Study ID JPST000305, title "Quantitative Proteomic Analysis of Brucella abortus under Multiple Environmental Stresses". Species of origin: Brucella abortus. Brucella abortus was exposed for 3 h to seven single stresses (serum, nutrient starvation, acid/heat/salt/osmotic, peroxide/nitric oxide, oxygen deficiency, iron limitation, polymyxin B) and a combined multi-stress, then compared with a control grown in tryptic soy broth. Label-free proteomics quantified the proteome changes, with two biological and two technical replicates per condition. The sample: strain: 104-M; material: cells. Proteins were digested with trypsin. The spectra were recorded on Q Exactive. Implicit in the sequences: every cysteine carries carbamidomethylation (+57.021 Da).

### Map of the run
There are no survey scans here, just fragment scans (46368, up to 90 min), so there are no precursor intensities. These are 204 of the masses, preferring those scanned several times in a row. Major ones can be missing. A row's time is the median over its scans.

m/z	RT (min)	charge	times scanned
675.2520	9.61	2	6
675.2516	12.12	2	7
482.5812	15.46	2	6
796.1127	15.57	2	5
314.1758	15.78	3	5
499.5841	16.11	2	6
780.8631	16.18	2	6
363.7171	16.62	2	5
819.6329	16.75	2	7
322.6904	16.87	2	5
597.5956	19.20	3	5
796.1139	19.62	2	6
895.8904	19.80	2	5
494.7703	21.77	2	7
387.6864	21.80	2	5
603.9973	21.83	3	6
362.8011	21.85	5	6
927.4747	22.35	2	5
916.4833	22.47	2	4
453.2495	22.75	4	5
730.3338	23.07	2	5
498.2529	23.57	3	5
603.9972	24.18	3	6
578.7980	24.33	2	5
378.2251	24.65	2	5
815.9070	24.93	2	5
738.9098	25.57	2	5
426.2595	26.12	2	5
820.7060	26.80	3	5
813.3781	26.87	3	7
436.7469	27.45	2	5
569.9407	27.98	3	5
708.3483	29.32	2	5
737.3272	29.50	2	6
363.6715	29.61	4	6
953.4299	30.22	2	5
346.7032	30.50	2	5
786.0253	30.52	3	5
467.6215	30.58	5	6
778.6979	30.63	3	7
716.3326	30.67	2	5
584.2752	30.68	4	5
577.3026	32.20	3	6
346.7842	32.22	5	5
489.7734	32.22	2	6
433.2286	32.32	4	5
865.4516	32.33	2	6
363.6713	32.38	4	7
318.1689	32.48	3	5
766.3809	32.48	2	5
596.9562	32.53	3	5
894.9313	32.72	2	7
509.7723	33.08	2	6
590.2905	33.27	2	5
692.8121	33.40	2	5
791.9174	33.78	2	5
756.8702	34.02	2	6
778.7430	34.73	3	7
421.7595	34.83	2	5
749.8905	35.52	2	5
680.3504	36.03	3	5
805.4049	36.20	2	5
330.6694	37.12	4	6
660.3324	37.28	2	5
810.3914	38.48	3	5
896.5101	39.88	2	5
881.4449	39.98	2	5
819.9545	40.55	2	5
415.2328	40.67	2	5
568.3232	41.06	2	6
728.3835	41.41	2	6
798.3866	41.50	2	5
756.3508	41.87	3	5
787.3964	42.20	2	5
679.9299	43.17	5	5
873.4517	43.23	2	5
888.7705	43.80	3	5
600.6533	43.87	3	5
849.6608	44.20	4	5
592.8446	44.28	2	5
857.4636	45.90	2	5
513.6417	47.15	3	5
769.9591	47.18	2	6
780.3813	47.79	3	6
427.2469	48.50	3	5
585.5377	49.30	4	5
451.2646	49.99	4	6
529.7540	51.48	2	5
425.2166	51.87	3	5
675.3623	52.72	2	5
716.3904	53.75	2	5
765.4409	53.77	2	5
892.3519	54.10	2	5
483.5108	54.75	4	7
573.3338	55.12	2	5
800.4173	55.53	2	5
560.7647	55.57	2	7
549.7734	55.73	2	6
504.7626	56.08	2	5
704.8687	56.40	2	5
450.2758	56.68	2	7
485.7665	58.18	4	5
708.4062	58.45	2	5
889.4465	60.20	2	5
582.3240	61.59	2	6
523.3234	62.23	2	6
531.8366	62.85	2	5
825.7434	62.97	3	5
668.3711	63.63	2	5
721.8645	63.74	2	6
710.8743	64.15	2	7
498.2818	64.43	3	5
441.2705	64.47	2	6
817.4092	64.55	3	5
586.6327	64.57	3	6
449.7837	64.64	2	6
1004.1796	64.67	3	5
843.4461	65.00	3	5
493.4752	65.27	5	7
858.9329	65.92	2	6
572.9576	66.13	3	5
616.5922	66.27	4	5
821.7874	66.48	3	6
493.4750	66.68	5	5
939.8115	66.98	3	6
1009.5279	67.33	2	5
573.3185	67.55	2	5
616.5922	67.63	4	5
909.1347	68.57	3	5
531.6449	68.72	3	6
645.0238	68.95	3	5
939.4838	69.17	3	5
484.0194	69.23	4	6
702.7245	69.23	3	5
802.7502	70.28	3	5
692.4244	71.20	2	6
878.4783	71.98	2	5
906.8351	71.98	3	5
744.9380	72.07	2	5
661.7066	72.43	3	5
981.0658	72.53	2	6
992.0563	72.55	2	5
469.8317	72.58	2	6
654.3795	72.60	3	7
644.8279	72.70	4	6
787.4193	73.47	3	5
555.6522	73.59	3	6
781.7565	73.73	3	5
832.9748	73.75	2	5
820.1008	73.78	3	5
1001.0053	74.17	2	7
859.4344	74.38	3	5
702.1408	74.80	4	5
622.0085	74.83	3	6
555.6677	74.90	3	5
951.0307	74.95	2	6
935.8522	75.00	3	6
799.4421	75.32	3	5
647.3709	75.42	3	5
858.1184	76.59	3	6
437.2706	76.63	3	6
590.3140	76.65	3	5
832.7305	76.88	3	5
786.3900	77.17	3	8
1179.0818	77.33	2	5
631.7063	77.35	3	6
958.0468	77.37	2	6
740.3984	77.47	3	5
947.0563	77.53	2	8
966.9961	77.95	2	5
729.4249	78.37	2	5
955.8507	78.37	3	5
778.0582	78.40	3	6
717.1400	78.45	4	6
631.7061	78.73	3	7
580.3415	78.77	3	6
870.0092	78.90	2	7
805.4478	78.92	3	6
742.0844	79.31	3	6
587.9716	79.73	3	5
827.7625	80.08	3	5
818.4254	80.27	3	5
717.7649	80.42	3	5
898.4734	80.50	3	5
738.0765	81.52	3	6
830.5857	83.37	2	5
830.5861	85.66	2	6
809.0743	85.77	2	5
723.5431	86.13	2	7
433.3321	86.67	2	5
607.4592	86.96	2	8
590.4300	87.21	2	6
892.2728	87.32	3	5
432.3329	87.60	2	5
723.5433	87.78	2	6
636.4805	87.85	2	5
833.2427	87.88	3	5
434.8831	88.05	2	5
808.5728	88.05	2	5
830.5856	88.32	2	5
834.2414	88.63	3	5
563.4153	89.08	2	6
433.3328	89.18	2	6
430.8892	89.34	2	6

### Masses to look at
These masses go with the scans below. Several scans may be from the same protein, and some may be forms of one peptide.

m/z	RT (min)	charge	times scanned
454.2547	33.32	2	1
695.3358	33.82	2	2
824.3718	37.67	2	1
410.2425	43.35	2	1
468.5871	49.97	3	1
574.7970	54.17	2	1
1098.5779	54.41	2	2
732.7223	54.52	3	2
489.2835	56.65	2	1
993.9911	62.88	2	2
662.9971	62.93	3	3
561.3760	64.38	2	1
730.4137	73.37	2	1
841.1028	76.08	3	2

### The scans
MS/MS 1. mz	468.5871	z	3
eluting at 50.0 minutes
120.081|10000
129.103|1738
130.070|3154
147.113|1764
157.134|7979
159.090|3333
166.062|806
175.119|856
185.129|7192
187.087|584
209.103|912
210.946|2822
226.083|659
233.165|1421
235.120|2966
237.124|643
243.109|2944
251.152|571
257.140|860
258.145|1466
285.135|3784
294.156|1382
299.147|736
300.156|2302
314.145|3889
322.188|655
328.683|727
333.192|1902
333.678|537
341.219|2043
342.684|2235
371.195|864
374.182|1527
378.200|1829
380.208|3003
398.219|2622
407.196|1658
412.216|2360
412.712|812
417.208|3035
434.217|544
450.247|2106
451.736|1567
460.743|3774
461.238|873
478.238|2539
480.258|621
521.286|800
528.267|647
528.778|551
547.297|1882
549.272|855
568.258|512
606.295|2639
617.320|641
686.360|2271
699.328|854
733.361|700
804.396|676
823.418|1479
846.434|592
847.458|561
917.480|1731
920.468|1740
Candidate sequences:
1) IALADPHGAALHAF: 0.99
Source protein: Cysteine synthase (BruAb1_1058, Q57D78)
Labelled peaks: [(120.08, "F immonium"), (157.13, "a2"), (185.13, "b2"), (237.12, "y2"), (300.16, "int. LAD"), (322.19, "int. ALH"), (371.20, "int. ALAD"), (374.18, "y3"), (412.22, "y8(2+)"), (434.22, "int. PHGAA"), (450.25, "b10-H2O(2+)"), (460.74, "y9(2+)"), (547.30, "int. PHGAAL"), (686.36, "y7"), (823.42, "y8"), (846.43, "b9"), (917.48, "b10"), (920.47, "y9")]

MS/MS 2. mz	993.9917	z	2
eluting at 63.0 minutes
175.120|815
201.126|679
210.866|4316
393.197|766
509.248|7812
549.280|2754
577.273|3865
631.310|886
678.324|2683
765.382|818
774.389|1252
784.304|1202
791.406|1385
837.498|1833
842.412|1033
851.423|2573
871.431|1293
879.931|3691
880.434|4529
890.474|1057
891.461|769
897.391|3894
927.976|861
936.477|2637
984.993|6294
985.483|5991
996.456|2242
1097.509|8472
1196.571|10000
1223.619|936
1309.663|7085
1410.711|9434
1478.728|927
Candidate sequences:
1) DLGPGHTIVTVLCDYGNR: 0.99
Source protein: Cysteine synthase (BruAb1_1058, Q57D78)
Labelled peaks: [(175.12, "y1"), (201.13, "a2"), (509.25, "y4"), (549.28, "a6"), (577.27, "b6"), (678.32, "b7"), (765.38, "y13-H2O(2+)"), (774.39, "y13(2+)"), (784.30, "y6"), (791.41, "b8"), (842.41, "y15-H2O(2+)"), (851.42, "y15(2+)"), (871.43, "y16-NH3(2+)"), (879.93, "y16(2+)"), (880.43, "y16(2+) M+1"), (890.47, "b9"), (897.39, "y7"), (927.98, "y17-NH3(2+)"), (936.48, "y17(2+)"), (984.99, "parent-H2O(2+)"), (985.48, "parent-NH3(2+)"), (996.46, "y8"), (1097.51, "y9"), (1196.57, "y10"), (1309.66, "y11"), (1410.71, "y12"), (1478.73, "b14")]

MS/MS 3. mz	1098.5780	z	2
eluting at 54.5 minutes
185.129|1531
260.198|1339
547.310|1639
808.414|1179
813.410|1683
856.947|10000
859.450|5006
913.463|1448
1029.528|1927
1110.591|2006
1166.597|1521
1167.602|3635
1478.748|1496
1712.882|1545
Relative to scan 1, this peptide measures about 792.40 Da heavier. The peaks in common include that scan's b2. Moved by the same mass, divided by the ion's charge: scan 1's y2 to 1029.53 (y9 here), y3 to 1166.60 (y10 here), y7 to 1478.75 (y14 here), y8(2+) to 808.41 (y15(2+) here), y9 to 1712.88 (y16 here).
Candidate sequences:
1) IALADPHGAALHAFYTTGELK: 0.90
Source protein: Cysteine synthase (BruAb1_1058, Q57D78)
Labelled peaks: [(185.13, "b2"), (260.20, "y2"), (547.31, "y5"), (808.41, "y15(2+)"), (856.95, "y16(2+)"), (1029.53, "y9"), (1166.60, "y10"), (1478.75, "y14"), (1712.88, "y16")]

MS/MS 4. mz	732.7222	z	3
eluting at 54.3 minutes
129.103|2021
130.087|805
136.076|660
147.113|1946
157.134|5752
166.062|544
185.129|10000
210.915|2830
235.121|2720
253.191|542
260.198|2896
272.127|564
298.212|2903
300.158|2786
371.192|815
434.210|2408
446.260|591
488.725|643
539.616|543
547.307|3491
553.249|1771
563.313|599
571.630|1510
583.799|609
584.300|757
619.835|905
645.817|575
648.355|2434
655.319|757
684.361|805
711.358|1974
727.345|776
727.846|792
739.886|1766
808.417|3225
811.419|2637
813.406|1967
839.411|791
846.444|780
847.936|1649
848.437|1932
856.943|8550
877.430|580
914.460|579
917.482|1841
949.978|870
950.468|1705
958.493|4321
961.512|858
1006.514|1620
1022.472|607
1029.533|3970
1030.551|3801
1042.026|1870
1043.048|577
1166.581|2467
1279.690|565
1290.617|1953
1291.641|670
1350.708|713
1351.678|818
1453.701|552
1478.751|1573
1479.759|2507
The same neutral mass as scan 3, at another charge and at about the same time. Recurring here: scan 3's b2, y2, y5, y9, y10, y14, y15(2+) and y16(2+).
Candidate sequences:
1) IALADPHGAALHAFYTTGELK: 0.99
Source protein: Cysteine synthase (BruAb1_1058, Q57D78)
Labelled peaks: [(129.10, "y1-H2O"), (130.09, "y1-NH3"), (136.08, "Y immonium"), (147.11, "y1"), (157.13, "a2"), (185.13, "b2"), (235.12, "int. PH"), (260.20, "y2"), (298.21, "b3"), (300.16, "int. LAD"), (371.19, "int. ALAD"), (446.26, "y4"), (547.31, "y5"), (563.31, "b6-H2O"), (583.80, "y10(2+)"), (584.30, "y10(2+) M+1"), (619.84, "b13(2+)"), (648.36, "y6"), (684.36, "b14-H2O(2+)"), (739.89, "y14(2+)"), (808.42, "y15(2+)"), (811.42, "y7"), (846.44, "b9"), (847.94, "y16-H2O(2+)"), (848.44, "y16-NH3(2+)"), (856.94, "y16(2+)"), (914.46, "y17(2+)"), (917.48, "b10"), (949.98, "y18(2+)"), (958.49, "y8"), (1006.51, "y19(2+)"), (1029.53, "y9"), (1030.55, "b11"), (1042.03, "y20(2+)"), (1166.58, "y10"), (1279.69, "y11"), (1350.71, "y12"), (1478.75, "y14"), (1479.76, "y14 M+1")]

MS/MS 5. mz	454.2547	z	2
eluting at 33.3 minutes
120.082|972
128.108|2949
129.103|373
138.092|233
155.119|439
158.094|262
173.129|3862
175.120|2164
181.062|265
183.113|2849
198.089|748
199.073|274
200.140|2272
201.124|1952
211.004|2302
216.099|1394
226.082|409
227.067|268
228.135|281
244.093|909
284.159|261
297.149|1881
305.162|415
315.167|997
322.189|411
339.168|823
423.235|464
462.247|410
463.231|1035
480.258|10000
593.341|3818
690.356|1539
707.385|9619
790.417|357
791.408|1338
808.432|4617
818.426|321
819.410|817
Candidate sequences:
1) VTNIGTFR: 0.99
Source protein: Conserved hypothetical membrane protein (BruAb1_1047, Q57D88)
Labelled peaks: [(120.08, "F immonium"), (158.09, "y1-NH3"), (173.13, "a2"), (175.12, "y1"), (183.11, "b2-H2O"), (198.09, "int. TN-H2O"), (200.14, "int. NI-CO"), (201.12, "b2"), (216.10, "int. TN"), (228.14, "int. NI"), (305.16, "y2-NH3"), (315.17, "b3"), (322.19, "y2"), (423.24, "y3"), (462.25, "y4-H2O"), (463.23, "y4-NH3"), (480.26, "y4"), (593.34, "y5"), (690.36, "y6-NH3"), (707.39, "y6"), (790.42, "y7-H2O"), (791.41, "y7-NH3"), (808.43, "y7")]

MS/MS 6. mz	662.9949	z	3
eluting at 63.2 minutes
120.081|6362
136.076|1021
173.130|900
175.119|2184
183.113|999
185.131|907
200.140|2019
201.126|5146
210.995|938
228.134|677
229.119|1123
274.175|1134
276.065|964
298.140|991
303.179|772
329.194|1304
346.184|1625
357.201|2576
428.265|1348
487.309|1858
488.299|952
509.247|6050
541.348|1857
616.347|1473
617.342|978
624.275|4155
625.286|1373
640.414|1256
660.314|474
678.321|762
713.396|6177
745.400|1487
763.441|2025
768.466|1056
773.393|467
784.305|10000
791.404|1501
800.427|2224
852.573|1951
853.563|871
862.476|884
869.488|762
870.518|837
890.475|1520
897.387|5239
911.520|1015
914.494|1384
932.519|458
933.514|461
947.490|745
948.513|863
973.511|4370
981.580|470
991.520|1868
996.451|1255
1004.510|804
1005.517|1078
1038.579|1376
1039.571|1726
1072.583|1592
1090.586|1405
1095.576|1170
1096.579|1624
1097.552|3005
Same neutral mass as scan 2, at another charge and at about the same time. Shared peaks include scan 2's b7, b8, b9, y1, y4, y6, y7 and y8.
Candidate sequences:
1) DLGPGHTIVTVLCDYGNR: 0.99
Source protein: Cysteine synthase (BruAb1_1058, Q57D78)
Labelled peaks: [(136.08, "Y immonium"), (175.12, "y1"), (201.13, "a2"), (229.12, "b2"), (276.07, "int. CD"), (346.18, "y3"), (509.25, "y4"), (624.28, "y5"), (660.31, "b7-H2O"), (678.32, "b7"), (773.39, "b8-H2O"), (784.31, "y6"), (791.40, "b8"), (862.48, "a9"), (890.48, "b9"), (897.39, "y7"), (973.51, "b10-H2O"), (991.52, "b10"), (996.45, "y8"), (1072.58, "b11-H2O"), (1090.59, "b11")]

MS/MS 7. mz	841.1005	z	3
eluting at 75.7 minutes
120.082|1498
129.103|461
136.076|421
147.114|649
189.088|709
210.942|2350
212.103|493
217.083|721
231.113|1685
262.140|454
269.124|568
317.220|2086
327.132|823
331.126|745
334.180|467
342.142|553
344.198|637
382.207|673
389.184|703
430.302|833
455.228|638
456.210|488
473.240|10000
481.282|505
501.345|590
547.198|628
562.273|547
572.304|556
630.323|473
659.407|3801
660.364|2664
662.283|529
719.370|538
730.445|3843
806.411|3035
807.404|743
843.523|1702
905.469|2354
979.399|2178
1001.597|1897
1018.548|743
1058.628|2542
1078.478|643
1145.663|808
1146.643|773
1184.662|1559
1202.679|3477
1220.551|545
Candidate sequences:
1) DTSDQIDGFVAAVGSGGTLAGTAIGLK: 0.99
Source protein: Cysteine synthase (BruAb1_1058, Q57D78)
Labelled peaks: [(120.08, "F immonium"), (129.10, "y1-H2O"), (147.11, "y1"), (189.09, "a2"), (217.08, "b2"), (317.22, "y3"), (331.13, "int. SDQ"), (430.30, "y4"), (501.35, "y5"), (547.20, "b5"), (659.41, "y7"), (730.45, "y8"), (843.52, "y9"), (979.40, "b9"), (1001.60, "y11"), (1058.63, "y12"), (1078.48, "b10"), (1145.66, "y13"), (1184.66, "y14-H2O"), (1202.68, "y14"), (1220.55, "b12")]
Probable co-eluting peptide: FTLPGNLVTNGPYQLVSFVPNDK (3+, m/z 840.78): y2 262.14, y4 473.24, y5 572.30, b6 630.32, y7 806.41

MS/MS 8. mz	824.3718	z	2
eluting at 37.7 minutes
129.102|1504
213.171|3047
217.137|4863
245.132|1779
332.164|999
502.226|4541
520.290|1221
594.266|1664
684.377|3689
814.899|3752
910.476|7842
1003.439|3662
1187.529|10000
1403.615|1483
Candidate sequences:
1) MISEPSPNCSICPR: 0.90
Source protein: Type-5 uracil-DNA glycosylase (BruAb1_0665, Q57E94)
Labelled peaks: [(217.14, "a2"), (245.13, "b2"), (332.16, "b3"), (502.23, "y8(2+)"), (594.27, "y10(2+)"), (1003.44, "y8"), (1187.53, "y10"), (1403.62, "y12")]

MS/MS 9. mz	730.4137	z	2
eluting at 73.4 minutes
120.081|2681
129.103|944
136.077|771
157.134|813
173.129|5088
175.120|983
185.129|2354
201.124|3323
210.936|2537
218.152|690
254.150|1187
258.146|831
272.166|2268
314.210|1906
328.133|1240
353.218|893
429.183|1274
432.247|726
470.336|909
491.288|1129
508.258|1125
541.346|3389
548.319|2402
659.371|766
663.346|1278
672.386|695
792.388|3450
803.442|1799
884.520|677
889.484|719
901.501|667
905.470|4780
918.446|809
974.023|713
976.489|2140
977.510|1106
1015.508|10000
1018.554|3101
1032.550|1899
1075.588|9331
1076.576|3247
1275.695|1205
Candidate sequences:
1) LASIGLLEDYLPR: 0.99
Source protein: Conserved hypothetical membrane protein (BruAb1_1047, Q57D88)
Labelled peaks: [(136.08, "Y immonium"), (157.13, "a2"), (175.12, "y1"), (185.13, "b2"), (254.15, "b3-H2O"), (258.15, "int. SIG"), (548.32, "y4"), (663.35, "y5"), (792.39, "y6"), (905.47, "y7"), (1018.55, "y8"), (1075.59, "b10"), (1275.70, "y11")]

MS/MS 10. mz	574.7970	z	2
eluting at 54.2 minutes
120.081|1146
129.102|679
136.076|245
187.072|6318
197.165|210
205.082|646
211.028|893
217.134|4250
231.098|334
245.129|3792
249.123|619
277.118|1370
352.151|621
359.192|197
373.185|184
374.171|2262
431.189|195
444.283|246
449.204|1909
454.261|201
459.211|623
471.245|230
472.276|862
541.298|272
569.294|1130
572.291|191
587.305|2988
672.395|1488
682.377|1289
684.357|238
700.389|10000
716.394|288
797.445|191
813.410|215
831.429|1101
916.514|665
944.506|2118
Candidate sequences:
1) KTEIDIPFEG: 0.99
Source protein: Cysteine synthase (BruAb1_1058, Q57D78)
Labelled peaks: [(120.08, "F immonium"), (187.07, "y2-H2O"), (205.08, "y2"), (217.13, "int. PF-CO"), (231.10, "int. TE"), (245.13, "int. PF"), (249.12, "int. FE-CO"), (277.12, "int. FE"), (352.15, "y3"), (359.19, "b3"), (374.17, "int. PFE"), (431.19, "y4-H2O"), (444.28, "a4"), (449.20, "y4"), (454.26, "b4-H2O"), (459.21, "int. TEID"), (471.25, "int. EIDI"), (472.28, "b4"), (569.29, "b5-H2O"), (587.31, "b5"), (672.40, "a6"), (682.38, "b6-H2O"), (700.39, "b6"), (797.45, "b7"), (916.51, "a8"), (944.51, "b8")]

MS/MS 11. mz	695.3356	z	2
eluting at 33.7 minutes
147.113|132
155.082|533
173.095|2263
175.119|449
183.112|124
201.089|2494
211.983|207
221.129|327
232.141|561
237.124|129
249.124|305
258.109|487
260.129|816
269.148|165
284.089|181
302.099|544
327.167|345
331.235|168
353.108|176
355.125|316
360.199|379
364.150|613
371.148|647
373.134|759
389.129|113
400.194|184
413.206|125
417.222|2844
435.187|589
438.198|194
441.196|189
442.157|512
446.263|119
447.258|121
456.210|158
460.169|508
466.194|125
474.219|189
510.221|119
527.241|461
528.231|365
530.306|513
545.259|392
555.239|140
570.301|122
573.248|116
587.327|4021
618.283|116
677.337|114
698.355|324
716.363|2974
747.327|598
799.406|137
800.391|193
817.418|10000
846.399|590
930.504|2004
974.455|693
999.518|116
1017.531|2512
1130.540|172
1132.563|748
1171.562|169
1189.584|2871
Candidate sequences:
1) AEGDSITEGIGQGR: 0.99
Source protein: Cysteine synthase (BruAb1_1058, Q57D78)
Labelled peaks: [(173.10, "a2"), (175.12, "y1"), (201.09, "b2"), (232.14, "y2"), (258.11, "b3"), (284.09, "int. EGD-H2O"), (302.10, "int. EGD"), (355.13, "b4-H2O"), (360.20, "y3"), (373.13, "b4"), (389.13, "int. EGDS"), (400.19, "y4-NH3"), (417.22, "y4"), (442.16, "b5-H2O"), (460.17, "b5"), (530.31, "y5"), (545.26, "a6"), (555.24, "b6-H2O"), (570.30, "y6-NH3"), (573.25, "b6"), (587.33, "y6"), (698.36, "y7-H2O"), (716.36, "y7"), (799.41, "y8-H2O"), (800.39, "y8-NH3"), (817.42, "y8"), (930.50, "y9"), (999.52, "y10-H2O"), (1017.53, "y10"), (1132.56, "y11"), (1171.56, "y12-H2O"), (1189.58, "y12")]

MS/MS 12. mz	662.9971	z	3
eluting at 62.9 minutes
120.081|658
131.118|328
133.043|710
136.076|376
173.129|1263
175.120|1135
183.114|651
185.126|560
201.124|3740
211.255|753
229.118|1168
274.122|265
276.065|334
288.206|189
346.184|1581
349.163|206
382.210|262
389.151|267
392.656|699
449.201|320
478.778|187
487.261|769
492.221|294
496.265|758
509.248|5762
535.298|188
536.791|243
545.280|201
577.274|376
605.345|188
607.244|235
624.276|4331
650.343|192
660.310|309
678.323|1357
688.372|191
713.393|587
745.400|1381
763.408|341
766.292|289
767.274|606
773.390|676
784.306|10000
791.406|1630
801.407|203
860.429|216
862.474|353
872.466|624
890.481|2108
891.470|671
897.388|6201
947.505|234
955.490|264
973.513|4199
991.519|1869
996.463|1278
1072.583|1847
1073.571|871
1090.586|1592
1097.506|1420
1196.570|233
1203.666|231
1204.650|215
Same neutral mass as scan 2, in a different charge state and at about the same time. Recurring here: scan 2's b9, y1, y4, y6, y7, y8, y9 and y10.
Candidate sequences:
1) DLGPGHTIVTVLCDYGNR: 0.99
Source protein: Cysteine synthase (BruAb1_1058, Q57D78)
Labelled peaks: [(133.04, "C(cam) immonium"), (136.08, "Y immonium"), (175.12, "y1"), (201.12, "a2"), (229.12, "b2"), (274.12, "int. LC"), (276.07, "int. CD"), (346.18, "y3"), (349.16, "int. GPGH"), (389.15, "int. LCD"), (392.66, "y6(2+)"), (449.20, "y7(2+)"), (487.26, "b10-H2O(2+)"), (492.22, "y4-NH3"), (496.27, "b10(2+)"), (509.25, "y4"), (536.79, "b11-H2O(2+)"), (577.27, "b6"), (605.35, "int. PGHTIV"), (607.24, "y5-NH3"), (624.28, "y5"), (660.31, "b7-H2O"), (678.32, "b7"), (763.41, "a8"), (766.29, "y6-H2O"), (767.27, "y6-NH3"), (773.39, "b8-H2O"), (784.31, "y6"), (791.41, "b8"), (862.47, "a9"), (872.47, "b9-H2O"), (890.48, "b9"), (897.39, "y7"), (973.51, "b10-H2O"), (991.52, "b10"), (996.46, "y8"), (1072.58, "b11-H2O"), (1090.59, "b11"), (1097.51, "y9"), (1196.57, "y10"), (1203.67, "b12")]

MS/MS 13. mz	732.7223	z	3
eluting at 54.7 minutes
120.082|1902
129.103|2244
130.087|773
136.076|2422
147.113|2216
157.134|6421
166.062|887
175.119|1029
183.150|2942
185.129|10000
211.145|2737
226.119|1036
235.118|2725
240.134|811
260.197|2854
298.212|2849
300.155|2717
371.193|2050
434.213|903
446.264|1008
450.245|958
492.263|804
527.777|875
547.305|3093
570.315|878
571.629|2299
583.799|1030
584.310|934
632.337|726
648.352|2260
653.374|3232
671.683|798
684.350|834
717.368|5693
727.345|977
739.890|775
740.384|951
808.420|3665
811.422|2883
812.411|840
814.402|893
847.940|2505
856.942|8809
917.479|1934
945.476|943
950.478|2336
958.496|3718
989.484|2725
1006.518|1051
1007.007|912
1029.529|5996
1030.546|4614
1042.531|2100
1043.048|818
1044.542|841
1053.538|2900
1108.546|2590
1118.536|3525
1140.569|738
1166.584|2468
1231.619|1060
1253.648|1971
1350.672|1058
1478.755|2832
Same precursor as scan 4 and at about the same time. Recurring here: scan 4's y9, y10, y10(2+), y14, y14(2+), y15(2+), y16(2+) and y19(2+).
Candidate sequences:
1) IALADPHGAALHAFYTTGELK: 0.99
Source protein: Cysteine synthase (BruAb1_1058, Q57D78)
Labelled peaks: [(120.08, "F immonium"), (129.10, "y1-H2O"), (130.09, "y1-NH3"), (136.08, "Y immonium"), (147.11, "y1"), (157.13, "a2"), (185.13, "b2"), (235.12, "int. PH"), (260.20, "y2"), (298.21, "b3"), (300.16, "int. LAD"), (371.19, "int. ALAD"), (434.21, "int. PHGAA"), (446.26, "y4"), (450.25, "b10-H2O(2+)"), (547.31, "y5"), (583.80, "y10(2+)"), (584.31, "b12(2+)"), (648.35, "y6"), (739.89, "y14(2+)"), (808.42, "y15(2+)"), (811.42, "y7"), (847.94, "y16-H2O(2+)"), (856.94, "y16(2+)"), (917.48, "b10"), (958.50, "y8"), (1006.52, "y19(2+)"), (1029.53, "y9"), (1166.58, "y10"), (1478.76, "y14")]

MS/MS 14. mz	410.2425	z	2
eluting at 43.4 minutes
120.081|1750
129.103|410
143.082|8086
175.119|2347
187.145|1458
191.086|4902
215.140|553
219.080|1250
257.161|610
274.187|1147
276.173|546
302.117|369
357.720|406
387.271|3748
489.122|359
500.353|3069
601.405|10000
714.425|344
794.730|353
Candidate sequences:
1) SMTLLVR: 0.99
Source protein: Conserved hypothetical membrane protein (BruAb1_1047, Q57D88)
Labelled peaks: [(175.12, "y1"), (187.15, "int. TL-CO"), (191.09, "a2"), (215.14, "int. TL"), (219.08, "b2"), (257.16, "y2-NH3"), (274.19, "y2"), (302.12, "b3-H2O"), (357.72, "y6-H2O(2+)"), (387.27, "y3"), (500.35, "y4"), (601.41, "y5"), (714.43, "y6-H2O")]

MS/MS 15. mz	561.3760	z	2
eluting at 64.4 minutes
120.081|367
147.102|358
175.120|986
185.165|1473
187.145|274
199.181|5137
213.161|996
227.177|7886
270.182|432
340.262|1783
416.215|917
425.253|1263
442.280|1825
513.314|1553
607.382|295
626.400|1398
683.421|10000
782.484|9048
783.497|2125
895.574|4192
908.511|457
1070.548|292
Candidate sequences:
1) LLIVGLAPGLR: 0.99
Source protein: Type-5 uracil-DNA glycosylase (BruAb1_0665, Q57E94)
Labelled peaks: [(175.12, "y1"), (185.17, "int. IV-CO"), (199.18, "a2"), (213.16, "int. IV"), (227.18, "b2"), (270.18, "int. IVG"), (340.26, "b3"), (425.25, "y4-NH3"), (442.28, "y4"), (513.31, "y5"), (626.40, "y6"), (683.42, "y7"), (782.48, "y8"), (895.57, "y9")]

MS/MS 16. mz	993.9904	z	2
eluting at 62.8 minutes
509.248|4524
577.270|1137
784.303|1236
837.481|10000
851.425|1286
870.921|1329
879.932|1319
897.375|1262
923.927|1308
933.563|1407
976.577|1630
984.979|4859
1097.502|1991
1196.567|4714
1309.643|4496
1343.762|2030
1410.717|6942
The same precursor as scan 2 and at about the same time. The peaks in common include that scan's y6, y7, y9, y10, y11, y12, y15(2+) and y16(2+).
Candidate sequences:
1) DLGPGHTIVTVLCDYGNR: 0.99
Source protein: Cysteine synthase (BruAb1_1058, Q57D78)
Labelled peaks: [(509.25, "y4"), (577.27, "b6"), (784.30, "y6"), (851.43, "y15(2+)"), (870.92, "y16-H2O(2+)"), (879.93, "y16(2+)"), (897.38, "y7"), (984.98, "parent-H2O(2+)"), (1097.50, "y9"), (1196.57, "y10"), (1309.64, "y11"), (1410.72, "y12")]

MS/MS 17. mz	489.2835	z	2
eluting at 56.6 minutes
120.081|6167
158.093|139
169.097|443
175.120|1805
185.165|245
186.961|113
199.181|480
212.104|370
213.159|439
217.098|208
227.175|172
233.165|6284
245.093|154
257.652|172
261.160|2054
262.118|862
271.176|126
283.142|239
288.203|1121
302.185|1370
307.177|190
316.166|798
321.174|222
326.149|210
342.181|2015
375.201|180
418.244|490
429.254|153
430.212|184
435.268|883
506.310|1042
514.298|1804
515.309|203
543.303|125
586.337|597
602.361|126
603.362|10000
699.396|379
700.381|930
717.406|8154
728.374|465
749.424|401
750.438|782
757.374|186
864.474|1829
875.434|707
Candidate sequences:
1) LFNPAFLR: 0.99
Source protein: Cysteine synthase (BruAb1_1058, Q57D78)
Labelled peaks: [(120.08, "F immonium"), (158.09, "y1-NH3"), (169.10, "int. PA"), (175.12, "y1"), (212.10, "int. NP"), (233.17, "a2"), (261.16, "b2"), (262.12, "int. FN"), (271.18, "y2-NH3"), (283.14, "int. NPA"), (288.20, "y2"), (302.19, "y5(2+)"), (316.17, "int. PAF"), (375.20, "b3"), (418.24, "y3-NH3"), (430.21, "int. FNPA"), (435.27, "y3"), (506.31, "y4"), (586.34, "y5-NH3"), (603.36, "y5"), (700.38, "y6-NH3"), (717.41, "y6"), (864.47, "y7")]

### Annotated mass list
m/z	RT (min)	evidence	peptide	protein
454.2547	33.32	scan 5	VTNIGTFR	Conserved hypothetical membrane protein (Q57D88)
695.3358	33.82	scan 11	AEGDSITEGIGQGR	Cysteine synthase (Q57D78)
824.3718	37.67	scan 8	MISEPSPNCSICPR	Type-5 uracil-DNA glycosylase (Q57E94)
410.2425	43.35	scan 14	SMTLLVR	Conserved hypothetical membrane protein (Q57D88)
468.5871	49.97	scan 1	IALADPHGAALHAF	Cysteine synthase (Q57D78)
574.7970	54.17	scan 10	KTEIDIPFEG	Cysteine synthase (Q57D78)
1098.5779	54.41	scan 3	IALADPHGAALHAFYTTGELK	Cysteine synthase (Q57D78)
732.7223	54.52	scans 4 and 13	IALADPHGAALHAFYTTGELK	Cysteine synthase (Q57D78)
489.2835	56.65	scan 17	LFNPAFLR	Cysteine synthase (Q57D78)
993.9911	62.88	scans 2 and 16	DLGPGHTIVTVLCDYGNR	Cysteine synthase (Q57D78)
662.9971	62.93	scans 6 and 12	DLGPGHTIVTVLCDYGNR	Cysteine synthase (Q57D78)
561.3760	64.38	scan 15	LLIVGLAPGLR	Type-5 uracil-DNA glycosylase (Q57E94)
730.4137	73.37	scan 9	LASIGLLEDYLPR	Conserved hypothetical membrane protein (Q57D88)
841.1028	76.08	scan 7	DTSDQIDGFVAAVGSGGTLAGTAIGLK	Cysteine synthase (Q57D78)

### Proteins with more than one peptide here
- Scans 1, 2, 3, 4, 6, 7, 10, 11, 12, 13, 16 and 17: 7 peptides of Cysteine synthase (BruAb1_1058, Q57D78). These scans cover residues 170-196, 204-238, 291-308, 313-320 and 333-342 of its 342 residues.
- Scans 5, 9 and 14: 3 peptides of Conserved hypothetical membrane protein (BruAb1_1047, Q57D88). These scans cover residues 276-288, 313-320 and 336-342 of its 408 residues.
- Scans 8 and 15: 2 peptides of Type-5 uracil-DNA glycosylase (BruAb1_0665, Q57E94). These scans cover residues 1-14 and 47-57 of its 223 residues.